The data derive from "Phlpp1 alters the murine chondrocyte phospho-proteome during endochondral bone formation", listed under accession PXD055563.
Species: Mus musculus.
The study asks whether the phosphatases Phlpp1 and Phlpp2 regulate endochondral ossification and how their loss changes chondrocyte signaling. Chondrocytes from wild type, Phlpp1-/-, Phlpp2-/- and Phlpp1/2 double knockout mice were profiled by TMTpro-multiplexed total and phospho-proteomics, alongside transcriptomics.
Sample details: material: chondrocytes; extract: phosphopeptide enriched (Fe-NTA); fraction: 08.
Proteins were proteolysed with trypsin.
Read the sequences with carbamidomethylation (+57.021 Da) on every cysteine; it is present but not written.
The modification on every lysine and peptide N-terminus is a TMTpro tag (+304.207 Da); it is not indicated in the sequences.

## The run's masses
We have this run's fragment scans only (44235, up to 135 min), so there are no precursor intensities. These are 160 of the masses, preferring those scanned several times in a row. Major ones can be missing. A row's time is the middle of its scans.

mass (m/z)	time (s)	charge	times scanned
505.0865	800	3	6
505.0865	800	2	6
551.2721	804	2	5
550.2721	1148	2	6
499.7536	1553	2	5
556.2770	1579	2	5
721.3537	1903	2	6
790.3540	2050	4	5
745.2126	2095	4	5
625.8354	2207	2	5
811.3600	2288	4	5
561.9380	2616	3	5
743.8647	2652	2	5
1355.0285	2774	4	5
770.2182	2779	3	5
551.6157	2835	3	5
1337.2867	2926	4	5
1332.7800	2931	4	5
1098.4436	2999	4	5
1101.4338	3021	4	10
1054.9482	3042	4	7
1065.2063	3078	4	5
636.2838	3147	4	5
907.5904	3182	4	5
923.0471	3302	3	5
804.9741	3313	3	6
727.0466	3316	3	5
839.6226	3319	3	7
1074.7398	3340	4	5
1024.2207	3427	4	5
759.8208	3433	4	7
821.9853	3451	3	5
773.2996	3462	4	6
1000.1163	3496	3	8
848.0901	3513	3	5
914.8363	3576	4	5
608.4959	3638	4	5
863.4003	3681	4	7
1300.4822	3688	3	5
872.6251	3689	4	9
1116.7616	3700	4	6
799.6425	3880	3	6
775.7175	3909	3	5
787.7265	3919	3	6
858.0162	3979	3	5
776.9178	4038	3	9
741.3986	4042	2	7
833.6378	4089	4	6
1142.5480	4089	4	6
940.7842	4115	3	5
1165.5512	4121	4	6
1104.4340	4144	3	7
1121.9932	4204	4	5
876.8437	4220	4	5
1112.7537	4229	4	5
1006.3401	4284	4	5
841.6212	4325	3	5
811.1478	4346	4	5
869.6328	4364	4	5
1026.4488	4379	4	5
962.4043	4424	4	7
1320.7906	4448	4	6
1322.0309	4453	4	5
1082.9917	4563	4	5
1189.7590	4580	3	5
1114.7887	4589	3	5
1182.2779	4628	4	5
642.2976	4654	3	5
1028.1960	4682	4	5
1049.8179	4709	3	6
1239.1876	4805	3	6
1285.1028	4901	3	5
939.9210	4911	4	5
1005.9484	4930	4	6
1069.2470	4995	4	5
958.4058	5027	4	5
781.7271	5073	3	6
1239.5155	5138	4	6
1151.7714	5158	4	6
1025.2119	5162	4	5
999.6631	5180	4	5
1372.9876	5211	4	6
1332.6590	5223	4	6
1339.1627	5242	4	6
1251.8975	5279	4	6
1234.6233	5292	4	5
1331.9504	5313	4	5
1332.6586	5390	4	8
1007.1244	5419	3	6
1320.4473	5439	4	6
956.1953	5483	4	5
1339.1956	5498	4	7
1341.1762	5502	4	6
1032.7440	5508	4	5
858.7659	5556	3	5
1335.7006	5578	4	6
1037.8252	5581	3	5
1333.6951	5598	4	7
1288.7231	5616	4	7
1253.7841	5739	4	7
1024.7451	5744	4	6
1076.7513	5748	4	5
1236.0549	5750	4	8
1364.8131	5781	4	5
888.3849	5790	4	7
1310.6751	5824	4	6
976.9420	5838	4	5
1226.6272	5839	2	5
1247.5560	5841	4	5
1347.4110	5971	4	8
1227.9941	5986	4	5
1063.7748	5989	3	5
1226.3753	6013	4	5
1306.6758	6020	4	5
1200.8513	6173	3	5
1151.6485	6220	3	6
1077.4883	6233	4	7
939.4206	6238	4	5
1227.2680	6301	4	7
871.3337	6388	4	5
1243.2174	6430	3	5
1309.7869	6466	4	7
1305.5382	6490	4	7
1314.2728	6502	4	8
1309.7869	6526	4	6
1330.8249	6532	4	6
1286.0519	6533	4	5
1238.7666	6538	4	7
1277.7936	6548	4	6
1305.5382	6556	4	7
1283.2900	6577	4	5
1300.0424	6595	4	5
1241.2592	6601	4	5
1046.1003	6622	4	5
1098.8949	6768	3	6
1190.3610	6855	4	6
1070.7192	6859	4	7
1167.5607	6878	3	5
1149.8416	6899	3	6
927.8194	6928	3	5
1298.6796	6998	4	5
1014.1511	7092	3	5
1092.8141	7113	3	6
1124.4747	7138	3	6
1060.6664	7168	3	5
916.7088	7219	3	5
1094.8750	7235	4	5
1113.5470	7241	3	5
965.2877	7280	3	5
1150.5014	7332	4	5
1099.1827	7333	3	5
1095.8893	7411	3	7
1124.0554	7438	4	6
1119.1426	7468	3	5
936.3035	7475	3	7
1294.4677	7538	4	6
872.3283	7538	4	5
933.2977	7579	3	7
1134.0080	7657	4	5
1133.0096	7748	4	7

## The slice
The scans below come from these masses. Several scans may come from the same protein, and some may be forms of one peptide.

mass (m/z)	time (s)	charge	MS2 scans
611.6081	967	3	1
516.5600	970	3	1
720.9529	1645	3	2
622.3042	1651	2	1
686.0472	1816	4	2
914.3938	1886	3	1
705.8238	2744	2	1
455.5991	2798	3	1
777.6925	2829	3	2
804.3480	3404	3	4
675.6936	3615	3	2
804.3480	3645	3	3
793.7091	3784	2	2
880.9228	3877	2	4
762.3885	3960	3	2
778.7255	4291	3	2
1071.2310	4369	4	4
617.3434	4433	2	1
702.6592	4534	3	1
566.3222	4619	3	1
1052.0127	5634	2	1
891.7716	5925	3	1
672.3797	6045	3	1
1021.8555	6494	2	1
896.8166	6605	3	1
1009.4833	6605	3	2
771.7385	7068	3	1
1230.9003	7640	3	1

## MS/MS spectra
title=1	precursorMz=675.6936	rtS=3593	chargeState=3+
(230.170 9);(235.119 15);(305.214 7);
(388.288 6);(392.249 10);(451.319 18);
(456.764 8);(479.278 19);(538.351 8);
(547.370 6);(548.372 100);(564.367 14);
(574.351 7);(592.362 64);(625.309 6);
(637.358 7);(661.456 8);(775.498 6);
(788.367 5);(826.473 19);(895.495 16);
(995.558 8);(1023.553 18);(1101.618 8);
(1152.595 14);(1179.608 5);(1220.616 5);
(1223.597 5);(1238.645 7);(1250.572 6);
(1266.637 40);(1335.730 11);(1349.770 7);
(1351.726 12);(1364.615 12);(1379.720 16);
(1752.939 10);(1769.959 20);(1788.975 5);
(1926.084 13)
Assigned peaks: 235.119 [internal-PH] | 305.214 [whole tag] | 392.249 [b(1)+] | 451.319 [y(1)+] | 479.278 [b(2)+] | 548.372 [y(2)+] | 564.367 [a(3)+] | 574.351 [b(3)-H2O+] | 592.362 [b(3)+] | 661.456 [y(3)+] | 775.498 [y(4)+] | 826.473 [b(5)+] | 895.495 [b(6)-H3PO4+] | 1023.553 [b(7)-H3PO4+] | 1101.618 [y(7)-H3PO4+] | 1152.595 [b(8)-H3PO4+] | 1250.572 [b(8)+] | 1266.637 [b(9)-H3PO4+] | 1335.730 [y(9)-H3PO4+] | 1364.615 [b(9)+] | 1379.720 [b(10)-H3PO4+]
Top candidate: SSLPHS(+79.97)QENLPK
Confidence in the match: 0.99
Could also be: none
Source protein: Interferon regulatory factor 3 (Irf3, P70671)

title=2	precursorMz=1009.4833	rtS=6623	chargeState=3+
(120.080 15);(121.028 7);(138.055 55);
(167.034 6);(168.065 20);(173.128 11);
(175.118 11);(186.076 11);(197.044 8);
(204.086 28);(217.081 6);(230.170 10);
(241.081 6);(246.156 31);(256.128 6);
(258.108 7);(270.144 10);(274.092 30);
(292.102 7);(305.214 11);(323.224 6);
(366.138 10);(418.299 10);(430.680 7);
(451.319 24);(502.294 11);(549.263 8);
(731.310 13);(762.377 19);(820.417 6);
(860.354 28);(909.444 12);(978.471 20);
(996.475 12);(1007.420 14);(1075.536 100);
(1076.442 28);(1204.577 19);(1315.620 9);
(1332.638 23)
Assigned peaks: 120.080 [immonium F] | 175.118 [y(1)+] | 246.156 [y(2)+] | 256.128 [internal-PSA] | 258.108 [internal-QE] | 305.214 [whole tag] | 502.294 [b(2)-H3PO4+] | 549.263 [y(5)+] | 731.310 [b(3)+] | 762.377 [b(4)-H3PO4+] | 820.417 [y(8)+] | 860.354 [b(4)+] | 909.444 [b(5)-H3PO4+] | 996.475 [b(6)-H3PO4+] | 1007.420 [b(5)+] | 1075.536 [y(11)+] | 1076.442 [b(6)-H2O+] | 1204.577 [y(12)+] | 1315.620 [y(13)-NH3+] | 1332.638 [y(13)+]
Top candidate: S(+79.97)QMEFSISSLSIQEPSAATVTSDAR
Confidence in the match: 0.99
Could also be: none
Source protein: Uncharacterized protein C1orf198 homolog (Q8C3W1)

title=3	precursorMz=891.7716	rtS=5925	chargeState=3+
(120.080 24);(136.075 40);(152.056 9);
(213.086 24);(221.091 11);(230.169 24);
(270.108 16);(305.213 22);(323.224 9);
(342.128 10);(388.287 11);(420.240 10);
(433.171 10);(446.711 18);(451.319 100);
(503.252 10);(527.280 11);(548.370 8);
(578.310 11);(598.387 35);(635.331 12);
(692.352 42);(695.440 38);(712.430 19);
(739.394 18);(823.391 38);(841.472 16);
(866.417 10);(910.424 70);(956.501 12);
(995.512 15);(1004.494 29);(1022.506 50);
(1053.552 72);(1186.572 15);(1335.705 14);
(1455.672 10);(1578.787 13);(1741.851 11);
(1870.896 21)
Assigned peaks: 120.080 [immonium F] | 136.075 [immonium Y] | 213.086 [internal-PD] | 221.091 [internal-YG] | 305.213 [whole tag] | 342.128 [internal-PDE] | 420.240 [b(1)+] | 451.319 [y(1)+] | 527.280 [y(6)++] | 578.310 [b(3)+] | 598.387 [y(2)+] | 635.331 [b(4)+] | 692.352 [b(5)+] | 712.430 [y(3)+] | 823.391 [b(6)+] | 841.472 [y(4)+] | 910.424 [b(7)+] | 956.501 [y(5)+] | 1053.552 [y(6)+] | 1186.572 [b(9)+] | 1455.672 [b(12)-H2O+]
Top candidate: DGTGGMSIYGETFPDENFK
Confidence in the match: 0.99
Could also be: none
Source protein: Peptidyl-prolyl cis-trans isomerase C (Ppic, P30412)

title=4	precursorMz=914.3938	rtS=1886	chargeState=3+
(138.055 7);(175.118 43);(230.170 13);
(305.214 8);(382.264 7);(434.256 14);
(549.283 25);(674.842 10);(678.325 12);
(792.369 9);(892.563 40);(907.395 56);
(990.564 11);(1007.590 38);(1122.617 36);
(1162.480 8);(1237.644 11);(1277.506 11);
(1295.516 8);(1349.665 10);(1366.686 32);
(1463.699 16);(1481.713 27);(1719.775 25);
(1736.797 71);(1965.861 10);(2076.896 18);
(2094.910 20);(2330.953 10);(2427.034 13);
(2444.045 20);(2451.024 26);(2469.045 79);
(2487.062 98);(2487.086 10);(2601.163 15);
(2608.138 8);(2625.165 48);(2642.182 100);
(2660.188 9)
Assigned peaks: 175.118 [y(1)+] | 305.214 [whole tag] | 382.264 [y(3)++] | 434.256 [b(1)+] | 549.283 [b(2)+] | 674.842 [y(8)-H2O++] | 678.325 [b(3)+] | 792.369 [b(4)+] | 892.563 [y(4)+] | 907.395 [b(5)+] | 990.564 [y(5)-NH3+] | 1007.590 [y(5)+] | 1122.617 [y(6)+] | 1162.480 [b(8)-H3PO4+] | 1237.644 [y(7)+] | 1277.506 [b(9)-H3PO4+] | 1349.665 [y(8)-NH3+] | 1366.686 [y(8)+] | 1463.699 [y(9)-H2O+] | 1481.713 [y(9)+] | 1736.797 [y(12)-H3PO4+] | 1965.861 [y(14)-H3PO4+] | 2094.910 [y(15)-H3PO4+]
Top candidate: EDENDAS(+79.97)DDEDDDEKRR
Confidence in the match: 0.99
Could also be: none
Source protein: PAX3- and PAX7-binding protein 1 (Paxbp1, P58501)

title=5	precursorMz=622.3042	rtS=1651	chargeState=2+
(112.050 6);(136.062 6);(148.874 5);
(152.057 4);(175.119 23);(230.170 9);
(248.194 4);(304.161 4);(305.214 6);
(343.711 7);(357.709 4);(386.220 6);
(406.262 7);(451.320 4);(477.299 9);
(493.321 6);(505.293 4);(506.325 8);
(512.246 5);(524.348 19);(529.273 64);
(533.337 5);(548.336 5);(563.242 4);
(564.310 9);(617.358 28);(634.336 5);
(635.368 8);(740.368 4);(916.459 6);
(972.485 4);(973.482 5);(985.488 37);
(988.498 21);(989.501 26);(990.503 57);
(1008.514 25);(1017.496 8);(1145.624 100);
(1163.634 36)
Assigned peaks: 175.119 [y(1)+] | 304.161 [y(2)+] | 305.214 [whole tag] | 406.262 [b(1)+] | 477.299 [b(2)+] | 512.246 [y(5)-NH3+] | 529.273 [y(5)+] | 548.336 [b(3)+] | 617.358 [b(4)-H3PO4+] | 740.368 [y(8)-H3PO4+]
Top candidate: TAAS(+79.97)PGAER
Confidence in the match: 0.99
Could also be: none
Source protein: G patch domain-containing protein 8 (Gpatch8, A2A6A1)

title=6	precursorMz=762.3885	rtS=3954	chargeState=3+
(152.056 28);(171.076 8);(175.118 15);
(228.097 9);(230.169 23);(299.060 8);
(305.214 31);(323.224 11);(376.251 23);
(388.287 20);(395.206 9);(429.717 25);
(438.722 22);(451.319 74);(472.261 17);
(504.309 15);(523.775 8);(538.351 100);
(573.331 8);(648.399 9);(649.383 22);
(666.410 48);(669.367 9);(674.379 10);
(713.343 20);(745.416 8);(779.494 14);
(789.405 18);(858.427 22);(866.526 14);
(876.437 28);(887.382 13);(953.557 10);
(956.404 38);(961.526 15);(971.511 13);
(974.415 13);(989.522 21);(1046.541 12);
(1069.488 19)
Assigned peaks: 305.214 [whole tag] | 376.251 [b(1)+] | 451.319 [y(1)+] | 504.309 [b(2)+] | 538.351 [y(2)+] | 573.331 [b(3)-H3PO4+] | 648.399 [y(3)-H2O+] | 649.383 [y(3)-NH3+] | 666.410 [y(3)+] | 674.379 [b(4)-H3PO4+] | 779.494 [y(4)+] | 789.405 [b(5)-H3PO4+] | 866.526 [y(5)+] | 876.437 [b(6)-H3PO4+] | 887.382 [b(5)+] | 953.557 [y(6)+] | 956.404 [b(6)-H2O+] | 974.415 [b(6)+] | 989.522 [b(7)-H3PO4+] | 1046.541 [b(8)-H3PO4+] | 1069.488 [b(7)-H2O+]
Top candidate: AQS(+79.97)TDSLGTSSSLQSK
Confidence in the match: 0.85
Could also be: AQST(+79.97)DSLGTSSSLQSK, 0.10
Same sequence; the site is what is uncertain.
Source protein: Rab GTPase-binding effector protein 1 (Rabep1, O35551)

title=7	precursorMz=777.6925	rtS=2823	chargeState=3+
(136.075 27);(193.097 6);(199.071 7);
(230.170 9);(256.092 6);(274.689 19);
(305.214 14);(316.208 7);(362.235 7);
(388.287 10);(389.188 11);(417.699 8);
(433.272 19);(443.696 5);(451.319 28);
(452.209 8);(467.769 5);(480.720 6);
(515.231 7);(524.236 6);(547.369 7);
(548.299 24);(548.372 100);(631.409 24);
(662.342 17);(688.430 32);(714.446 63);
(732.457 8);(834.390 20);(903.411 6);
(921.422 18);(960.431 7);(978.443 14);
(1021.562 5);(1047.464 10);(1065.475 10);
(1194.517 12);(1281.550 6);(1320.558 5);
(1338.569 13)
Assigned peaks: 136.075 [immonium Y] | 274.689 [y(2)++] | 305.214 [whole tag] | 316.208 [y(3)-H3PO4++] | 362.235 [b(1)+] | 433.272 [b(2)+] | 451.319 [y(1)+] | 548.299 [b(3)+] | 548.372 [y(2)+] | 631.409 [y(3)-H3PO4+] | 662.342 [b(4)+] | 732.457 [y(4)-H3PO4+] | 834.390 [b(6)+] | 903.411 [b(7)-H2O+] | 921.422 [b(7)+] | 960.431 [b(8)-H2O+] | 978.443 [b(8)+] | 1047.464 [b(9)-H2O+] | 1065.475 [b(9)+] | 1194.517 [b(10)+] | 1281.550 [b(11)+] | 1320.558 [b(12)-H2O+] | 1338.569 [b(12)+]
Top candidate: GADNDGSGSESGYTT(+79.97)PK
Confidence in the match: 0.99
Could also be: none
Source protein: FMR1-interacting protein NUFIP2 (Nufip2, Q5F2E7)

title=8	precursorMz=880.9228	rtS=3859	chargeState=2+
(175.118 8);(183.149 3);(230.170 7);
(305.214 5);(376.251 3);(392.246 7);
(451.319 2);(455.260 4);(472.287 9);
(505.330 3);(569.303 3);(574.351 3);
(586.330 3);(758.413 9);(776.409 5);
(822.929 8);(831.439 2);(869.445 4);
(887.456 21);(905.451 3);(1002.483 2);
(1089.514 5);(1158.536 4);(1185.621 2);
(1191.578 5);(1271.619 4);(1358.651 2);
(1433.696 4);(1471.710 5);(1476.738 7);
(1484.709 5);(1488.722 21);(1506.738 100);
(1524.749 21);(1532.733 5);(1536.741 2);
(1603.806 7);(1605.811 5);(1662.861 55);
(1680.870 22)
Assigned peaks: 175.118 [y(1)+] | 305.214 [whole tag] | 392.246 [b(1)+] | 455.260 [y(4)-NH3+] | 472.287 [y(4)+] | 505.330 [b(2)+] | 569.303 [y(5)-NH3+] | 574.351 [b(3)-H3PO4+] | 586.330 [y(5)+] | 758.413 [y(7)+] | 776.409 [b(5)-H3PO4+] | 869.445 [y(8)-H2O+] | 887.456 [y(8)+] | 905.451 [b(6)-H3PO4+] | 1002.483 [y(9)+] | 1089.514 [y(10)+] | 1158.536 [y(11)-H3PO4+] | 1191.578 [b(9)-H3PO4+] | 1271.619 [y(12)-H3PO4+]
Top candidate: SLS(+79.97)SDEATNPISR
Confidence in the match: 0.98
Could also be: none
Source protein: FMR1-interacting protein NUFIP2 (Nufip2, Q5F2E7)

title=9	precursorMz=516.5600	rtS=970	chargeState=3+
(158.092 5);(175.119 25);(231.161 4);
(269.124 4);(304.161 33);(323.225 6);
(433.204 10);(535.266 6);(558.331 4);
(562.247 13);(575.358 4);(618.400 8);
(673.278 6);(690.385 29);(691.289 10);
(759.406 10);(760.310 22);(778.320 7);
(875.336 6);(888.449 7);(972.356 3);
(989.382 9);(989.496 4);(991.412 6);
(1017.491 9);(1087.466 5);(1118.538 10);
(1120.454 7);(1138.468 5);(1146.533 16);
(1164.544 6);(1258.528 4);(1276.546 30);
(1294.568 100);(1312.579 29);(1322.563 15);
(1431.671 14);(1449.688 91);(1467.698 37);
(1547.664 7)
Assigned peaks: 158.092 [y(1)-NH3+] | 175.119 [y(1)+] | 231.161 [b(1)++] | 304.161 [y(2)+] | 433.204 [y(3)+] | 558.331 [b(2)-NH3+] | 562.247 [y(4)+] | 575.358 [b(2)+] | 673.278 [y(5)-H2O+] | 690.385 [b(3)+] | 691.289 [y(5)+] | 759.406 [b(4)-H3PO4+] | 760.310 [y(6)-H3PO4+] | 875.336 [y(7)-H3PO4+] | 888.449 [b(5)-H3PO4+] | 989.382 [y(8)-H3PO4+] | 1017.491 [b(6)-H3PO4+] | 1146.533 [b(7)-H3PO4+] | 1547.664 [prec+]
Top candidate: RNDS(+79.97)EEEER
Confidence in the match: 0.99
Could also be: none
Source protein: PAX3- and PAX7-binding protein 1 (Paxbp1, P58501)

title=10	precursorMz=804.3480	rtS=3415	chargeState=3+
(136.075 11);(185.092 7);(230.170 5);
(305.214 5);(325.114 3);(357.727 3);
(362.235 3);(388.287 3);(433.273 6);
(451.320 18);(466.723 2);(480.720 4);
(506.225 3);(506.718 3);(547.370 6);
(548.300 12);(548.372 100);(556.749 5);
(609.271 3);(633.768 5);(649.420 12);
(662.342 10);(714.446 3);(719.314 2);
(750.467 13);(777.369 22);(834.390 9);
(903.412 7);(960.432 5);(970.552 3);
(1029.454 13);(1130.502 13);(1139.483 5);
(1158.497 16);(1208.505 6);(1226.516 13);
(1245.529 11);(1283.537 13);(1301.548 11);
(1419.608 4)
Relative to scan 7, this peptide measures about 79.97 Da heavier. Shared peaks include scan 7's b(1)+, b(2)+, b(3)+, b(4)+, b(6)+, y(1)+ and y(2)+.
Assigned peaks: 136.075 [immonium Y] | 305.214 [whole tag] | 362.235 [b(1)+] | 433.273 [b(2)+] | 451.320 [y(1)+] | 548.300 [b(3)+] | 548.372 [y(2)+] | 649.420 [y(3)+] | 662.342 [b(4)+] | 750.467 [y(4)+] | 777.369 [b(5)+] | 834.390 [b(6)+] | 903.412 [b(7)-H3PO4+] | 960.432 [b(8)-H3PO4+] | 970.552 [y(6)+]
Top candidate: GADNDGS(+79.97)GSES(+79.97)GYTTPK
Confidence in the match: 0.55
Could also be: GADNDGS(+79.97)GS(+79.97)ESGYTTPK, 0.40
Same sequence; the site is what is uncertain.
Source protein: FMR1-interacting protein NUFIP2 (Nufip2, Q5F2E7)

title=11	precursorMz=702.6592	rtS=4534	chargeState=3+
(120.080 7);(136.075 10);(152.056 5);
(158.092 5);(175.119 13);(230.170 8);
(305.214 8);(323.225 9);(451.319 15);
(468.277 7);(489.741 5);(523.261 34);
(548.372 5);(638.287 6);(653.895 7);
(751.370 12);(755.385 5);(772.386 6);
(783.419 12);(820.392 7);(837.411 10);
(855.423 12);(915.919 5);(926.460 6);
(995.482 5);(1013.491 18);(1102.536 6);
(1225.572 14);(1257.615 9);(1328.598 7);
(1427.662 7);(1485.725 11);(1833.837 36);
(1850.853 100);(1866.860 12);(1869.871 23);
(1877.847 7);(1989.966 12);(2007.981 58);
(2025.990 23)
Assigned peaks: 120.080 [immonium F] | 136.075 [immonium Y] | 158.092 [y(1)-NH3+] | 175.119 [y(1)+] | 305.214 [whole tag] | 523.261 [y(5)+] | 638.287 [y(6)+] | 751.370 [y(7)+] | 755.385 [b(4)+] | 820.392 [y(8)-H3PO4+] | 1257.615 [b(8)-H3PO4+] | 1427.662 [y(13)-H3PO4+] | 1485.725 [b(10)-H3PO4+]
Top candidate: FESSYRNS(+79.97)LDSFGGR
Confidence in the match: 0.95
Could also be: none
Source protein: DBIRD complex subunit ZNF326 (Znf326, O88291)

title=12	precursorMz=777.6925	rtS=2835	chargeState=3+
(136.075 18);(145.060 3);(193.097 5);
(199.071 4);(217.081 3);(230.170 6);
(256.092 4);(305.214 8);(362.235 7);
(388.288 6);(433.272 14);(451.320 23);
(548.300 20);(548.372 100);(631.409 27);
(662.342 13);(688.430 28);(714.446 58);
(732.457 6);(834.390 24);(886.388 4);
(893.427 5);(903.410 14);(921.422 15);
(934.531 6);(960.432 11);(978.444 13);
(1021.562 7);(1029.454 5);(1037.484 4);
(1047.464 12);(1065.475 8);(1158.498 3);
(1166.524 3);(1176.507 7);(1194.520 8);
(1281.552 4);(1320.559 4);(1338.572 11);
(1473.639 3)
The same precursor as scan 7 and at about the same time. Shared peaks include that scan's b(7)+, b(8)+, b(9)+, b(10)+, b(11)+, b(12)+, y(1)+ and y(2)+.
Assigned peaks: 136.075 [immonium Y] | 145.060 [internal-GS] | 199.071 [internal-SE-H2O] | 217.081 [internal-SE] | 305.214 [whole tag] | 362.235 [b(1)+] | 433.272 [b(2)+] | 451.320 [y(1)+] | 548.300 [b(3)+] | 548.372 [y(2)+] | 631.409 [y(3)-H3PO4+] | 662.342 [b(4)+] | 732.457 [y(4)-H3PO4+] | 834.390 [b(6)+] | 893.427 [a(7)+] | 903.410 [b(7)-H2O+] | 921.422 [b(7)+] | 960.432 [b(8)-H2O+] | 978.444 [b(8)+] | 1037.484 [a(9)+] | 1047.464 [b(9)-H2O+] | 1065.475 [b(9)+] | 1166.524 [a(10)+] | 1176.507 [b(10)-H2O+] | 1194.520 [b(10)+] | 1281.552 [b(11)+] | 1320.559 [b(12)-H2O+] | 1338.572 [b(12)+]
Top candidate: GADNDGSGSESGYTT(+79.97)PK
Confidence in the match: 0.95
Could also be: none
Source protein: FMR1-interacting protein NUFIP2 (Nufip2, Q5F2E7)

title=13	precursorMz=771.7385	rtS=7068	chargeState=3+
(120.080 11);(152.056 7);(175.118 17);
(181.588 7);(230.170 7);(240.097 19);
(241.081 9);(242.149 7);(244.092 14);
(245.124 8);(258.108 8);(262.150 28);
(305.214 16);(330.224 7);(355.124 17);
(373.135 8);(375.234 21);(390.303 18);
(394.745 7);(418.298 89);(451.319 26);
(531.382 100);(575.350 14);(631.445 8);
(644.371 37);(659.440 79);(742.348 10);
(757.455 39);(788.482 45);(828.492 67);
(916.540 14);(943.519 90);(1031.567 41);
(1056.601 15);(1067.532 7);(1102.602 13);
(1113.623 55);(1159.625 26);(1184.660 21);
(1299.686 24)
Assigned peaks: 175.118 [y(1)+] | 240.097 [internal-QE-H2O] | 242.149 [internal-IQ] | 244.092 [internal-QD] | 245.124 [y(2)-NH3+] | 258.108 [internal-QE] | 262.150 [y(2)+] | 305.214 [whole tag] | 355.124 [internal-EQD-H2O] | 373.135 [internal-EQD] | 375.234 [y(3)+] | 390.303 [a(1)+] | 418.298 [b(1)+] | 531.382 [b(2)+] | 575.350 [y(5)+] | 631.445 [a(3)+] | 644.371 [y(6)-H3PO4+] | 659.440 [b(3)+] | 742.348 [y(6)+] | 757.455 [y(7)-H3PO4+] | 788.482 [b(4)+] | 828.492 [y(8)-H3PO4+] | 916.540 [b(5)+] | 943.519 [y(9)-H3PO4+] | 1031.567 [b(6)+] | 1056.601 [y(10)-H3PO4+] | 1102.602 [b(7)+] | 1113.623 [y(11)-H3PO4+] | 1159.625 [b(8)+] | 1184.660 [y(12)-H3PO4+] | 1299.686 [y(13)-H3PO4+]
Top candidate: IIQEQDAGLDALS(+79.97)SIISR
Confidence in the match: 0.95
Could also be: none
Source protein: Syntaxin-8 (Stx8, O88983)

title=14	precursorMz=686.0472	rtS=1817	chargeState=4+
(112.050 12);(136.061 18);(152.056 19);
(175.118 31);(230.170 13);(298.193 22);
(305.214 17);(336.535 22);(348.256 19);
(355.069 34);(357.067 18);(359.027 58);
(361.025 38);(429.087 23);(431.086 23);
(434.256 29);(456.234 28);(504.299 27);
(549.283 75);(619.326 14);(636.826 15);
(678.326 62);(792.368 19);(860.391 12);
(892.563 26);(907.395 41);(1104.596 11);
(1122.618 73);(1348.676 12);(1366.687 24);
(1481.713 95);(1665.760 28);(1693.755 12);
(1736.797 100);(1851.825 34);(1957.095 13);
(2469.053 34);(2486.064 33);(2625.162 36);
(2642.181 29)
The same neutral mass as scan 4, in a different charge state. Recurring here: that scan's b(3)+, b(4)+, b(5)+, y(1)+, y(4)+, y(6)+, y(8)+ and y(9)+.
Assigned peaks: 175.118 [y(1)+] | 298.193 [y(4)+++] | 305.214 [whole tag] | 336.535 [y(5)+++] | 434.256 [b(1)+] | 456.234 [y(8)+++] | 504.299 [y(5)++] | 549.283 [b(2)+] | 619.326 [y(7)++] | 678.326 [b(3)+] | 792.368 [b(4)+] | 892.563 [y(4)+] | 907.395 [b(5)+] | 1122.618 [y(6)+] | 1348.676 [y(8)-H2O+] | 1366.687 [y(8)+] | 1481.713 [y(9)+] | 1665.760 [y(11)-H3PO4+] | 1736.797 [y(12)-H3PO4+] | 1851.825 [y(13)-H3PO4+] | 2469.053 [b(16)-H3PO4+]
Top candidate: EDENDAS(+79.97)DDEDDDEKRR
Confidence in the match: 0.99
Could also be: none
Source protein: PAX3- and PAX7-binding protein 1 (Paxbp1, P58501)

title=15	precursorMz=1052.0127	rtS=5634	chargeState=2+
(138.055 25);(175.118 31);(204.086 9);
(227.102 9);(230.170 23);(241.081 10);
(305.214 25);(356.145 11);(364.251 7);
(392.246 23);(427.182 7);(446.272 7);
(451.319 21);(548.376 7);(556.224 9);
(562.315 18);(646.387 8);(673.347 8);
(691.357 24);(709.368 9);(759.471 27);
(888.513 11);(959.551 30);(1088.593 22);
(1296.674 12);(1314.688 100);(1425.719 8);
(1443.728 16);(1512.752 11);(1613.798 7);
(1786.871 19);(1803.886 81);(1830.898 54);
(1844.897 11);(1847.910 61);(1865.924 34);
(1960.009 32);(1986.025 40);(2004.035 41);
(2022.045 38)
Assigned peaks: 175.118 [y(1)+] | 227.102 [internal-EP] | 305.214 [whole tag] | 356.145 [internal-EPE] | 364.251 [a(1)+] | 392.246 [b(1)+] | 427.182 [internal-PEEA] | 446.272 [y(4)+] | 556.224 [internal-PEEAE] | 562.315 [b(3)-H3PO4+] | 646.387 [y(6)+] | 691.357 [b(4)-H3PO4+] | 759.471 [y(7)+] | 888.513 [y(8)+] | 959.551 [y(9)+] | 1088.593 [y(10)+] | 1296.674 [y(12)-H2O+] | 1314.688 [y(12)+] | 1425.719 [y(13)-H2O+] | 1443.728 [y(13)+] | 1512.752 [y(14)-H3PO4+] | 1613.798 [y(15)-H3PO4+]
Top candidate: STS(+79.97)EPEEAELSLSLAR
Confidence in the match: 0.95
Could also be: none
Source protein: LysM and putative peptidoglycan-binding domain-containing protein 2 (Lysmd2, Q9D7V2)

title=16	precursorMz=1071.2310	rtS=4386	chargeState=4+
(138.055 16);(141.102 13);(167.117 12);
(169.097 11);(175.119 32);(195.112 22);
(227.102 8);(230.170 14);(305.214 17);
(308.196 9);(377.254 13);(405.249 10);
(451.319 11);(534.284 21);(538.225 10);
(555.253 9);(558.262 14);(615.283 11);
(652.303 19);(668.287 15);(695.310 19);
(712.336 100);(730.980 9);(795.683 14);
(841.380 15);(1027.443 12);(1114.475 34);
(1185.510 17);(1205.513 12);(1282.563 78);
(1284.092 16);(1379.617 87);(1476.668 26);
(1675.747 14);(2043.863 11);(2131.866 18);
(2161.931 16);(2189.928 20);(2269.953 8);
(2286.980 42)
Assigned peaks: 141.102 [internal-PA-CO] | 167.117 [internal-PP-CO] | 169.097 [internal-PA] | 175.119 [y(1)+] | 195.112 [internal-PP] | 227.102 [internal-EP] | 305.214 [whole tag] | 308.196 [internal-PPL] | 405.249 [internal-PPPL] | 534.284 [b(2)+] | 558.262 [y(6)+] | 615.283 [y(7)+] | 695.310 [y(8)-NH3+] | 712.336 [y(8)+] | 841.380 [y(9)+] | 1027.443 [y(11)+] | 1114.475 [y(12)+] | 1185.510 [y(13)+] | 1282.563 [y(14)+] | 1379.617 [y(15)+] | 1476.668 [y(16)+] | 1675.747 [b(11)-H3PO4+]
Top candidate: NDS(+79.97)EEEERERDEEQEPPPLLPPPASGEEPGPGGGDR
Confidence in the match: 0.90
Could also be: none
Source protein: PAX3- and PAX7-binding protein 1 (Paxbp1, P58501)

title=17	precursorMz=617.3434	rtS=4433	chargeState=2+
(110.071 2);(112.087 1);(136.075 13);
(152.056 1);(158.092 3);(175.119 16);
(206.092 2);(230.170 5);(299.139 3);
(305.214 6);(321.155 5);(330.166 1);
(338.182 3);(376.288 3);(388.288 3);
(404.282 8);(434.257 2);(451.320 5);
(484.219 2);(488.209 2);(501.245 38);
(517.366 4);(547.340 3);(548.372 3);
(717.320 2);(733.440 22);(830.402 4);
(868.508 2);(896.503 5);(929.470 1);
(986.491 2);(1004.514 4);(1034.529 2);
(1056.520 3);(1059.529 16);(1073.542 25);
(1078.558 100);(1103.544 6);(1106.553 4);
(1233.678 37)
Assigned peaks: 112.087 [immonium R-NH3] | 136.075 [immonium Y] | 158.092 [y(1)-NH3+] | 175.119 [y(1)+] | 305.214 [whole tag] | 321.155 [y(2)-NH3+] | 330.166 [internal-LTD] | 338.182 [y(2)+] | 376.288 [a(1)+] | 404.282 [b(1)+] | 484.219 [y(3)-NH3+] | 501.245 [y(3)+] | 517.366 [b(2)+] | 717.320 [y(5)+] | 733.440 [b(4)+] | 830.402 [y(6)+] | 868.508 [a(5)+] | 896.503 [b(5)+] | 1233.678 [prec+]
Top candidate: VLTDYYR
Confidence in the match: 0.99
Could also be: none
Source protein: Bifunctional 3'-phosphoadenosine 5'-phosphosulfate synthase 2 (Papss2, O88428)

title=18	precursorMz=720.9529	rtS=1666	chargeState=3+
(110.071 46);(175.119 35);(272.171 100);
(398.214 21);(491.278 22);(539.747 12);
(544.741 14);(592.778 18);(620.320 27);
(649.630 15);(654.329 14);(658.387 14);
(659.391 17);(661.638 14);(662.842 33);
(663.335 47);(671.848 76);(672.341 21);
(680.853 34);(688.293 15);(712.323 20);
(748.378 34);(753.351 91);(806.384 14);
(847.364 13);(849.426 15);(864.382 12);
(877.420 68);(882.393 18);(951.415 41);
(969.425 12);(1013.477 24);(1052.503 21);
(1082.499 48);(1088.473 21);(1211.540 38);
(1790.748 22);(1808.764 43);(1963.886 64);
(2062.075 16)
Assigned peaks: 110.071 [immonium H] | 175.119 [y(1)+] | 272.171 [y(2)+] | 398.214 [y(4)-H3PO4+] | 491.278 [b(2)+] | 620.320 [b(3)+] | 688.293 [prec-H3PO4+++] | 748.378 [b(4)+] | 753.351 [y(7)-H3PO4+] | 849.426 [a(5)+] | 877.420 [b(5)+] | 882.393 [y(8)-H3PO4+]
Top candidate: GEEQEHS(+79.97)EPEEGS(+79.97)PR
Confidence in the match: 0.99
Could also be: none
Source protein: G patch domain-containing protein 8 (Gpatch8, A2A6A1)

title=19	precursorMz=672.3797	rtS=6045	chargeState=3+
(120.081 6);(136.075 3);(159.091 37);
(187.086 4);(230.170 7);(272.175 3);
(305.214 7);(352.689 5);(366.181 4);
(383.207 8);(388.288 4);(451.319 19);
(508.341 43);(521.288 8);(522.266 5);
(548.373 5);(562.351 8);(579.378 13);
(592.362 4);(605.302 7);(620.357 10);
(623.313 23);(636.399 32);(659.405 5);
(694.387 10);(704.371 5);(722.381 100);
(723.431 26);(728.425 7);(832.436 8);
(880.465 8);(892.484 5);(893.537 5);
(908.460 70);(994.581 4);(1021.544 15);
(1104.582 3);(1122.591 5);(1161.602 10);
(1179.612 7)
Assigned peaks: 159.091 [immonium W] | 305.214 [whole tag] | 451.319 [y(1)+] | 508.341 [y(2)+] | 522.266 [b(2)+] | 562.351 [y(3)-NH3+] | 579.378 [y(3)+] | 605.302 [b(3)-H2O+] | 623.313 [b(3)+] | 636.399 [y(4)+] | 694.387 [a(4)+] | 704.371 [b(4)-H2O+] | 722.381 [b(4)+] | 723.431 [y(5)+] | 880.465 [a(5)+] | 893.537 [y(7)+] | 908.460 [b(5)+] | 994.581 [y(8)+] | 1021.544 [b(6)+] | 1104.582 [b(7)-H2O+] | 1122.591 [b(7)+] | 1161.602 [b(8)-H2O+] | 1179.612 [b(8)+]
Top candidate: GCTVWLTGLSGAGK
Confidence in the match: 0.99
Could also be: none
Source protein: Bifunctional 3'-phosphoadenosine 5'-phosphosulfate synthase 2 (Papss2, O88428) (or a close relative)

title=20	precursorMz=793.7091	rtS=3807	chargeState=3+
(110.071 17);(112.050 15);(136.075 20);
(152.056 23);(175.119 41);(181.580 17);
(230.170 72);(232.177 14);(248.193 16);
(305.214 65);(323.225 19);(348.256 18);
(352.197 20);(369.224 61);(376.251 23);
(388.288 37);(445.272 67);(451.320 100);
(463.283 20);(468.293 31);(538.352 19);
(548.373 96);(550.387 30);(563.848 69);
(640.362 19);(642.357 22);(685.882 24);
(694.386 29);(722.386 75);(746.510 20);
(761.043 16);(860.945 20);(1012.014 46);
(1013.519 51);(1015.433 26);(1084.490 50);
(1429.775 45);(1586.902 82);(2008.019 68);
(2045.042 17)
Assigned peaks: 175.119 [y(1)+] | 305.214 [whole tag] | 348.256 [a(1)+] | 352.197 [y(3)-NH3+] | 369.224 [y(3)+] | 376.251 [b(1)+] | 445.272 [b(2)-H2O+] | 463.283 [b(2)+] | 468.293 [y(4)+] | 563.848 [y(7)++] | 685.882 [y(9)++] | 694.386 [y(6)+] | 761.043 [prec-H3PO4+++]
Top candidate: ASPS(+79.97)S(+79.97)DEDKPEVPPR
Confidence in the match: 0.55
Could also be: AS(+79.97)PSS(+79.97)DEDKPEVPPR, 0.25; AS(+79.97)PS(+79.97)SDEDKPEVPPR, 0.20
Same sequence; the site is what is uncertain.
Source protein: ERBB receptor feedback inhibitor 1 (Errfi1, Q99JZ7)

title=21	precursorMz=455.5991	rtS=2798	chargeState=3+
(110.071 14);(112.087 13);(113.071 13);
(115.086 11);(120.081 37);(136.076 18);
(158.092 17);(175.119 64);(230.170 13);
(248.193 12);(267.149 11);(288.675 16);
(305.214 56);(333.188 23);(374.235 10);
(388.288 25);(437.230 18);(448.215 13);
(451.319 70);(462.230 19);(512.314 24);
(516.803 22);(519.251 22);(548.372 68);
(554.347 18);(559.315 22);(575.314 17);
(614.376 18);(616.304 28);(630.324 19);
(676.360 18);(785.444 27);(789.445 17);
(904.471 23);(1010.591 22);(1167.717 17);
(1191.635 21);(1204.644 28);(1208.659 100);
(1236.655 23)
Assigned peaks: 112.087 [immonium R-NH3] | 158.092 [y(1)-NH3+] | 175.119 [y(1)+] | 288.675 [b(2)++] | 305.214 [whole tag] | 333.188 [y(3)+] | 462.230 [y(4)+] | 516.803 [b(6)++] | 559.315 [b(2)-NH3+] | 575.314 [y(5)+] | 676.360 [y(6)+] | 789.445 [y(7)+] | 904.471 [y(8)+]
Top candidate: RDITLEASR
Confidence in the match: 0.99
Could also be: none
Source protein: Serine/threonine-protein phosphatase 2A 55 kDa regulatory subunit B alpha isoform (Ppp2r2a, Q6P1F6)

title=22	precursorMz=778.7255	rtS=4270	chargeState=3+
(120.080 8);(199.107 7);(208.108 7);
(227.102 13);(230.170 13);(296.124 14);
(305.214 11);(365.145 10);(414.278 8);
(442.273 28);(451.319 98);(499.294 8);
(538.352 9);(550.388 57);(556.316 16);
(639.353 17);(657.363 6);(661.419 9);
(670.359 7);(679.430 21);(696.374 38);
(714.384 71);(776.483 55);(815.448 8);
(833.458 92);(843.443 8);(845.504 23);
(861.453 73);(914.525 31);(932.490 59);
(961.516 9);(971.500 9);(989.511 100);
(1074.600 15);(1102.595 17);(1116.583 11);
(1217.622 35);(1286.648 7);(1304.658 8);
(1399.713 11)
Assigned peaks: 120.080 [immonium F] | 199.107 [internal-PE-CO] | 227.102 [internal-PE] | 305.214 [whole tag] | 414.278 [a(1)+] | 442.273 [b(1)+] | 451.319 [y(1)+] | 499.294 [b(2)+] | 550.388 [y(2)+] | 556.316 [b(3)+] | 639.353 [b(4)-H2O+] | 657.363 [b(4)+] | 661.419 [y(3)-H2O+] | 679.430 [y(3)+] | 696.374 [b(5)-H2O+] | 714.384 [b(5)+] | 776.483 [y(4)+] | 833.458 [a(6)+] | 843.443 [b(6)-H2O+] | 845.504 [y(5)-H3PO4+] | 861.453 [b(6)+] | 932.490 [b(7)+] | 961.516 [a(8)+] | 971.500 [b(8)-H2O+] | 989.511 [b(8)+] | 1074.600 [a(9)+] | 1102.595 [b(9)+] | 1217.622 [b(10)+] | 1286.648 [b(11)-H2O+] | 1304.658 [b(11)+]
Top candidate: HGGTGFAGIDSSS(+79.97)PEVK
Confidence in the match: 0.95
Could also be: none
Source protein: Poly(rC)-binding protein 1 (Pcbp1, P60335)

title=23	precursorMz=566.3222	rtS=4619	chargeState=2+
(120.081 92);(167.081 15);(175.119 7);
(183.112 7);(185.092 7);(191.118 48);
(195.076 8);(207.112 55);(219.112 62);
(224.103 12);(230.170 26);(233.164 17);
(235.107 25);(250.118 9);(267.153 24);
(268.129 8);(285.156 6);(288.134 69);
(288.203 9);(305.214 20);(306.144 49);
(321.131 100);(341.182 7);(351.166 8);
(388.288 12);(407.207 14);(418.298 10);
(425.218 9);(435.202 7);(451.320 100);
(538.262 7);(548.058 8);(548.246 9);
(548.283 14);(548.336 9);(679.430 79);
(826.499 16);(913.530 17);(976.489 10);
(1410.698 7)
Assigned peaks: nothing assigned
Top candidate: unknown

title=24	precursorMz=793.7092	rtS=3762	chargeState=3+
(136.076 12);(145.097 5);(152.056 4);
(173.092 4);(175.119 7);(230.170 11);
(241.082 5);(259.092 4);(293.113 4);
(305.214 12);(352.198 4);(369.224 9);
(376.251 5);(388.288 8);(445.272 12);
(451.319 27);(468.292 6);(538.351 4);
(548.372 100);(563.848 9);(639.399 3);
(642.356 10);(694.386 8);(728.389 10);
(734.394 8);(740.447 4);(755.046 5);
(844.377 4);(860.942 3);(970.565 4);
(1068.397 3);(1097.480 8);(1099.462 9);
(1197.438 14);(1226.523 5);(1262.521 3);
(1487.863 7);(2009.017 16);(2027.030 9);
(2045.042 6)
Assigned peaks: 175.119 [y(1)+] | 305.214 [whole tag] | 352.198 [y(3)-NH3+] | 369.224 [y(3)+] | 376.251 [b(1)+] | 445.272 [b(2)-H3PO4+] | 468.292 [y(4)+] | 563.848 [y(7)++] | 694.386 [y(6)+] | 734.394 [y(10)-H2O++]
Top candidate: AS(+79.97)PSS(+79.97)DEDKPEVPPR
Confidence in the match: 0.55
Could also be: AS(+79.97)PS(+79.97)SDEDKPEVPPR, 0.40
Same sequence; the site is what is uncertain.
Source protein: ERBB receptor feedback inhibitor 1 (Errfi1, Q99JZ7)

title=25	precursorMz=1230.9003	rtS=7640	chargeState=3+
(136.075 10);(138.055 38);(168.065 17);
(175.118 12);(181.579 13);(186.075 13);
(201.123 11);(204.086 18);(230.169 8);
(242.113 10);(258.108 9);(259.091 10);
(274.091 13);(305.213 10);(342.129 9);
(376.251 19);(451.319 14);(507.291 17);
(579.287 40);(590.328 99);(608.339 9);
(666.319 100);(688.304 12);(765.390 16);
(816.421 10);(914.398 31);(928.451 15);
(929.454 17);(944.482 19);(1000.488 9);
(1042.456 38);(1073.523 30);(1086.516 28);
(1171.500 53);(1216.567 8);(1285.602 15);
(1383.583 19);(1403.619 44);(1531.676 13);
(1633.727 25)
Assigned peaks: 136.075 [immonium Y] | 175.118 [y(1)+] | 201.123 [internal-SL] | 242.113 [internal-PSG] | 258.108 [internal-EQ] | 259.091 [internal-EE] | 305.213 [whole tag] | 376.251 [b(1)+] | 507.291 [b(2)+] | 579.287 [y(5)+] | 590.328 [b(3)-H3PO4+] | 666.319 [y(6)+] | 688.304 [b(3)+] | 765.390 [y(7)+] | 816.421 [b(5)-H3PO4+] | 914.398 [b(5)+] | 928.451 [y(8)+] | 929.454 [y(8)+ 13C] | 944.482 [b(6)-H3PO4+] | 1042.456 [b(6)+] | 1073.523 [b(7)-H3PO4+] | 1086.516 [y(10)+] | 1171.500 [b(7)+] | 1383.583 [b(9)-H2O+] | 1403.619 [y(13)+] | 1531.676 [y(14)+]
Top candidate: AMT(+79.97)PEQEETASLLSSVTQGMESAYVSPSGYR
Confidence in the match: 0.90
Could also be: none
Source protein: Rab GTPase-binding effector protein 1 (Rabep1, O35551)

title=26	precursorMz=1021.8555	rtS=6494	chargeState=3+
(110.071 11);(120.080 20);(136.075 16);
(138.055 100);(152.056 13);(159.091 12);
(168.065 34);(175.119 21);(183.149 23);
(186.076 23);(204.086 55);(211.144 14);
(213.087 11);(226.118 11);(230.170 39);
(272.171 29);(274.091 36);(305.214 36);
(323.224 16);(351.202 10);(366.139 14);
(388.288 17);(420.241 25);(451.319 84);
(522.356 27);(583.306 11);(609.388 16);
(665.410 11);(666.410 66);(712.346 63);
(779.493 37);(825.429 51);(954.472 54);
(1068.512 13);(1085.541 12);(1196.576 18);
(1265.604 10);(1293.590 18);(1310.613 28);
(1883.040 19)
Assigned peaks: 136.075 [immonium Y] | 183.149 [internal-PL-CO] | 211.144 [internal-PL] | 305.214 [whole tag] | 420.241 [b(1)+] | 451.319 [y(1)+] | 522.356 [y(2)+] | 583.306 [b(2)+] | 609.388 [y(3)+] | 666.410 [y(4)+] | 712.346 [b(3)+] | 779.493 [y(5)+] | 825.429 [b(4)+] | 954.472 [b(5)+] | 1068.512 [b(6)+] | 1196.576 [b(7)+] | 1293.590 [b(8)-NH3+] | 1310.613 [b(8)+]
Top candidate: DYEIENQNPLAS(+79.97)PTNTLLGSAK
Confidence in the match: 0.70
Could also be: DYEIENQNPLASPTNT(+79.97)LLGSAK, 0.20; DYEIENQNPLASPT(+79.97)NTLLGSAK, 0.10
Same sequence; the site is what is uncertain.
Source protein: FMR1-interacting protein NUFIP2 (Nufip2, Q5F2E7)

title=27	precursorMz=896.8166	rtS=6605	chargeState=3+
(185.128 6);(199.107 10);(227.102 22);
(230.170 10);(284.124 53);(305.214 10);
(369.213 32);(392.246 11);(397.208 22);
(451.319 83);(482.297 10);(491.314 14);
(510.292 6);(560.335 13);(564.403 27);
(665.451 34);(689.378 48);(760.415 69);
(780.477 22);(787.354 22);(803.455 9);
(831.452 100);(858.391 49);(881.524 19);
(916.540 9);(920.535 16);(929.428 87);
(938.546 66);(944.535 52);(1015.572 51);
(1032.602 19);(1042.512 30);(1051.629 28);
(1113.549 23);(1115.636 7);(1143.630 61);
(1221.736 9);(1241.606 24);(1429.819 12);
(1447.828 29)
Assigned peaks: 185.128 [internal-AL] | 199.107 [internal-PE-CO] | 227.102 [internal-PE] | 284.124 [internal-PEG] | 305.214 [whole tag] | 392.246 [b(1)+] | 397.208 [internal-PEGL] | 451.319 [y(1)+] | 491.314 [b(2)+] | 510.292 [internal-PEGLL] | 560.335 [b(3)-H3PO4+] | 564.403 [y(2)+] | 665.451 [y(3)+] | 689.378 [b(4)-H3PO4+] | 760.415 [b(5)-H3PO4+] | 780.477 [y(4)+] | 787.354 [b(4)+] | 831.452 [b(6)-H3PO4+] | 858.391 [b(5)+] | 881.524 [y(5)+] | 920.535 [y(6)-H2O+] | 929.428 [b(6)+] | 938.546 [y(6)+] | 944.535 [b(7)-H3PO4+] | 1015.572 [b(8)-H3PO4+] | 1042.512 [b(7)+] | 1051.629 [y(7)+] | 1113.549 [b(8)+] | 1143.630 [b(9)-H3PO4+] | 1221.736 [y(9)+] | 1241.606 [b(9)+] | 1429.819 [y(11)-H2O+] | 1447.828 [y(11)+]
Top candidate: SVS(+79.97)EAALAQPEGLLGTDTLK
Confidence in the match: 0.99
Could also be: none
Source protein: Hormone-sensitive lipase (Lipe, P54310)

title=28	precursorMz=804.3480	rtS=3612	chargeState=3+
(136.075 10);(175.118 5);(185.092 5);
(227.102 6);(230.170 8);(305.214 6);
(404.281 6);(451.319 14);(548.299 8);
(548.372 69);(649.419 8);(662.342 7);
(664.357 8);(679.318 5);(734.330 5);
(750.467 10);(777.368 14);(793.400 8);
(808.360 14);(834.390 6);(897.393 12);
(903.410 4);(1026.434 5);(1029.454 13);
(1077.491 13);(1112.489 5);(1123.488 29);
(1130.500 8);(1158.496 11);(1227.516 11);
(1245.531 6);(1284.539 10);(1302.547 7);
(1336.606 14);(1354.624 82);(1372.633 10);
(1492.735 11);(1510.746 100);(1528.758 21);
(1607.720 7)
Assigned peaks: 136.075 [immonium Y] | 305.214 [whole tag] | 451.319 [y(1)+] | 548.299 [b(3)+] | 548.372 [y(2)+] | 649.419 [y(3)+] | 662.342 [b(4)+] | 750.467 [y(4)+] | 777.368 [b(5)+] | 834.390 [b(6)+] | 903.410 [b(7)-H3PO4+] | 1336.606 [y(9)-NH3+]
Top candidate: GADNDGS(+79.97)GSES(+79.97)GYTTPK
Confidence in the match: 0.30
Could also be: GADNDGS(+79.97)GS(+79.97)ESGYTTPK, 0.30; GADNDGSGS(+79.97)ES(+79.97)GYTTPK, 0.20; GADNDGS(+79.97)GSESGY(+79.97)TTPK, 0.10
Same sequence; the site is what is uncertain.
Source protein: FMR1-interacting protein NUFIP2 (Nufip2, Q5F2E7)

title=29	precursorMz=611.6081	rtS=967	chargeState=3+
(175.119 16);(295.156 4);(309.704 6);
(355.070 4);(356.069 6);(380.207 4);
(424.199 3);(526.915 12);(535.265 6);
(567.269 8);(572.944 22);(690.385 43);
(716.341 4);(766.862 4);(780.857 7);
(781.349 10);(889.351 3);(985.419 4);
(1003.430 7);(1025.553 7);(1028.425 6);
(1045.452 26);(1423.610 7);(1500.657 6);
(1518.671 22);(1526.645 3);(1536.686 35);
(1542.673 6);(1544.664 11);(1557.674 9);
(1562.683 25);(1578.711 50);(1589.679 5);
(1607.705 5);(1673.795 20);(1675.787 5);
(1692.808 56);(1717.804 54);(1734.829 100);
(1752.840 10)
Assigned peaks: 175.119 [y(1)+] | 295.156 [y(4)++] | 380.207 [b(4)-H3PO4++] | 424.199 [y(6)++] | 690.385 [b(3)+] | 716.341 [b(9)-H3PO4++] | 780.857 [b(10)-H3PO4++] | 1045.452 [y(8)-H3PO4+]
Top candidate: RNDS(+79.97)EEEERER
Confidence in the match: 0.99
Could also be: none
Source protein: PAX3- and PAX7-binding protein 1 (Paxbp1, P58501)

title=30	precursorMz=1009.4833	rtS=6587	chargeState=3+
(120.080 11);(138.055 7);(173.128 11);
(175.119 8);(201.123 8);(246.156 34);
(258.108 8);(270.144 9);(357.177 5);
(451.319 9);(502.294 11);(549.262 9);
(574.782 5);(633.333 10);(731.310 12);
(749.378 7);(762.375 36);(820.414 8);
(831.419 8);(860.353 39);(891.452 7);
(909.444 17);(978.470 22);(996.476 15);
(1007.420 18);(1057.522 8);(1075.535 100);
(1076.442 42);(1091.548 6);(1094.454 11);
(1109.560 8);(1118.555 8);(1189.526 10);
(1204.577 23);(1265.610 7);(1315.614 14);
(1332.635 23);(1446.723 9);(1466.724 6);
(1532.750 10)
The same precursor as scan 2. Recurring here: that scan's b(5)+, y(1)+, y(2)+, y(5)+, y(8)+, y(11)+, y(12)+ and y(13)+.
Assigned peaks: 120.080 [immonium F] | 173.128 [internal-SI-CO] | 175.119 [y(1)+] | 201.123 [internal-SI] | 246.156 [y(2)+] | 258.108 [internal-QE] | 502.294 [b(2)-H3PO4+] | 549.262 [y(5)+] | 633.333 [b(3)-H3PO4+] | 731.310 [b(3)+] | 749.378 [y(7)+] | 762.375 [b(4)-H3PO4+] | 820.414 [y(8)+] | 860.353 [b(4)+] | 891.452 [y(9)+] | 909.444 [b(5)-H3PO4+] | 996.476 [b(6)-H3PO4+] | 1007.420 [b(5)+] | 1057.522 [y(11)-H2O+] | 1075.535 [y(11)+] | 1076.442 [b(6)-H2O+] | 1094.454 [b(6)+] | 1109.560 [b(7)-H3PO4+] | 1189.526 [b(7)-H2O+] | 1204.577 [y(12)+] | 1315.614 [y(13)-NH3+] | 1332.635 [y(13)+] | 1532.750 [y(15)+]
Top candidate: S(+79.97)QMEFSISSLSIQEPSAATVTSDAR
Confidence in the match: 0.99
Could also be: none
Source protein: Uncharacterized protein C1orf198 homolog (Q8C3W1)

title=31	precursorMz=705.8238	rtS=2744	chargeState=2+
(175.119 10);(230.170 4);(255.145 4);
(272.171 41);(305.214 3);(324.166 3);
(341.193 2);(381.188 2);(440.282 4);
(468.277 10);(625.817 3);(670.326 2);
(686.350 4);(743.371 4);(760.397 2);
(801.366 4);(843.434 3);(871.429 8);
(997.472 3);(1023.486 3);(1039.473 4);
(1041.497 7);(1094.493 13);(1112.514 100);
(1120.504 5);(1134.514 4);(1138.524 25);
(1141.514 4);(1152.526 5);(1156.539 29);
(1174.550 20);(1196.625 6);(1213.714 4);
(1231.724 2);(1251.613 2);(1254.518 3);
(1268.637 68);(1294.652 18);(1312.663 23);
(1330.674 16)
Assigned peaks: 175.119 [y(1)+] | 255.145 [y(2)-NH3+] | 272.171 [y(2)+] | 305.214 [whole tag] | 341.193 [y(3)-H3PO4+] | 440.282 [a(1)+] | 468.277 [b(1)+] | 686.350 [b(3)+] | 743.371 [b(4)+] | 843.434 [a(5)+] | 871.429 [b(5)+] | 1041.497 [b(7)-H3PO4+]
Top candidate: YMSGQTS(+79.97)PR
Confidence in the match: 0.98
Could also be: none
Source protein: Rab5 GDP/GTP exchange factor (Rabgef1, Q9JM13)

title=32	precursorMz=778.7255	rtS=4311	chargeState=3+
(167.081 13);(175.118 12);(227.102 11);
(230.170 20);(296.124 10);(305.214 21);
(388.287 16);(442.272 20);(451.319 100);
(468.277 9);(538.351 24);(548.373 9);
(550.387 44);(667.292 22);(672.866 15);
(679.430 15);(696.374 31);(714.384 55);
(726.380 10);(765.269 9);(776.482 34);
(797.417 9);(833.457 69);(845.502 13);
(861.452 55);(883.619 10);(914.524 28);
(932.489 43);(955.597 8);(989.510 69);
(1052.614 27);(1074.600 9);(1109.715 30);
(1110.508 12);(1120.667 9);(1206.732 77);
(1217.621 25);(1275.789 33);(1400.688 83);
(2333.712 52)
The same precursor as scan 22. Recurring here: that scan's b(6)+, b(7)+, b(8)+, b(10)+, y(1)+, y(2)+, y(3)+ and y(4)+.
Assigned peaks: 227.102 [internal-PE] | 305.214 [whole tag] | 442.272 [b(1)+] | 451.319 [y(1)+] | 550.387 [y(2)+] | 679.430 [y(3)+] | 696.374 [b(5)-H2O+] | 714.384 [b(5)+] | 776.482 [y(4)+] | 833.457 [a(6)+] | 845.502 [y(5)-H3PO4+] | 861.452 [b(6)+] | 932.489 [b(7)+] | 989.510 [b(8)+] | 1217.621 [b(10)+]
Top candidate: HGGTGFAGIDSSS(+79.97)PEVK
Confidence in the match: 0.80
Could also be: HGGTGFAGIDS(+79.97)SSPEVK, 0.10; HGGTGFAGIDSS(+79.97)SPEVK, 0.05
Same sequence; the site is what is uncertain.
Source protein: Poly(rC)-binding protein 1 (Pcbp1, P60335)

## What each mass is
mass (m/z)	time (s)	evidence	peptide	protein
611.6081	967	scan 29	RNDS(+79.97)EEEERER	Paxbp1
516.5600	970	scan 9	RNDS(+79.97)EEEER	Paxbp1
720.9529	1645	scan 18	GEEQEHS(+79.97)EPEEGS(+79.97)PR	Gpatch8
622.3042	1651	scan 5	TAAS(+79.97)PGAER	Gpatch8
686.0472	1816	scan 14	EDENDAS(+79.97)DDEDDDEKRR	Paxbp1
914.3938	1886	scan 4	EDENDAS(+79.97)DDEDDDEKRR	Paxbp1
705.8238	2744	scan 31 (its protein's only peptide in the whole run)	YMSGQTS(+79.97)PR	Rabgef1 (rests on one peptide)
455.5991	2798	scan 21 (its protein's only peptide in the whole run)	RDITLEASR	Ppp2r2a (rests on one peptide)
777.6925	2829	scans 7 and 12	GADNDGSGSESGYTT(+79.97)PK	Nufip2
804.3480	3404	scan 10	GADNDGS(+79.97)GSES(+79.97)GYTTPK (site uncertain)	Nufip2
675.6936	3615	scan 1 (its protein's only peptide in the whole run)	SSLPHS(+79.97)QENLPK	Irf3 (rests on one peptide)
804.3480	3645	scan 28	GADNDGS(+79.97)GSES(+79.97)GYTTPK (site uncertain)	Nufip2
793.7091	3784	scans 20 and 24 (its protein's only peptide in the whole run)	ASPS(+79.97)S(+79.97)DEDKPEVPPR (site uncertain)	Errfi1 (rests on one peptide)
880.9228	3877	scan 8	SLS(+79.97)SDEATNPISR	Nufip2
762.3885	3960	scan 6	AQS(+79.97)TDSLGTSSSLQSK (site uncertain)	Rabep1
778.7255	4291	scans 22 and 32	HGGTGFAGIDSSS(+79.97)PEVK	Pcbp1
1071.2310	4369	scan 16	NDS(+79.97)EEEERERDEEQEPPPLLPPPASGEEPGPGGGDR	Paxbp1
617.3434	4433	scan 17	VLTDYYR	Papss2
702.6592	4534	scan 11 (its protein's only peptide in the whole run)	FESSYRNS(+79.97)LDSFGGR	Znf326 (rests on one peptide)
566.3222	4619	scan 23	unknown	-
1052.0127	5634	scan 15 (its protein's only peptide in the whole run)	STS(+79.97)EPEEAELSLSLAR	Lysmd2 (rests on one peptide)
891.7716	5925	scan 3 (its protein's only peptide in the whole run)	DGTGGMSIYGETFPDENFK	Ppic (rests on one peptide)
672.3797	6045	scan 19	GCTVWLTGLSGAGK	Papss2 (or a close relative)
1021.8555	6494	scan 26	DYEIENQNPLAS(+79.97)PTNTLLGSAK (site uncertain)	Nufip2
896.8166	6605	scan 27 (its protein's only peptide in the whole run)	SVS(+79.97)EAALAQPEGLLGTDTLK	Lipe (rests on one peptide)
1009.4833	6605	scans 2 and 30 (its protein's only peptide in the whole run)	S(+79.97)QMEFSISSLSIQEPSAATVTSDAR	Uncharacterized protein C1orf198 homolog (Q8C3W1) (rests on one peptide)
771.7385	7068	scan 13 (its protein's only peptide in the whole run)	IIQEQDAGLDALS(+79.97)SIISR	Stx8 (rests on one peptide)
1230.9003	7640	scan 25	AMT(+79.97)PEQEETASLLSSVTQGMESAYVSPSGYR	Rabep1

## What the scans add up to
- Scans 4, 9, 14, 16 and 29: 4 peptides of PAX3- and PAX7-binding protein 1 (Paxbp1, P58501). These scans cover residues 13-49 and 258-274 of its 919 residues.
- Scans 5 and 18: 2 peptides of G patch domain-containing protein 8 (Gpatch8, A2A6A1). These scans cover residues 448-456 and 1173-1187 of its 1505 residues.
- Scans 6 and 25: 2 peptides of Rab GTPase-binding effector protein 1 (Rabep1, O35551). These scans cover residues 405-420 and 478-508 of its 862 residues.
- Scans 7, 8, 10, 12, 26 and 28: 3 peptides of FMR1-interacting protein NUFIP2 (Nufip2, Q5F2E7). These scans cover residues 111-123, 207-223 and 615-636 of its 692 residues.
- Scans 17 and 19: 2 peptides of Bifunctional 3'-phosphoadenosine 5'-phosphosulfate synthase 2 (Papss2, O88428). These scans cover residues 43-56 and 609-615 of its 621 residues. 1 of the peptides could also come from a close relative.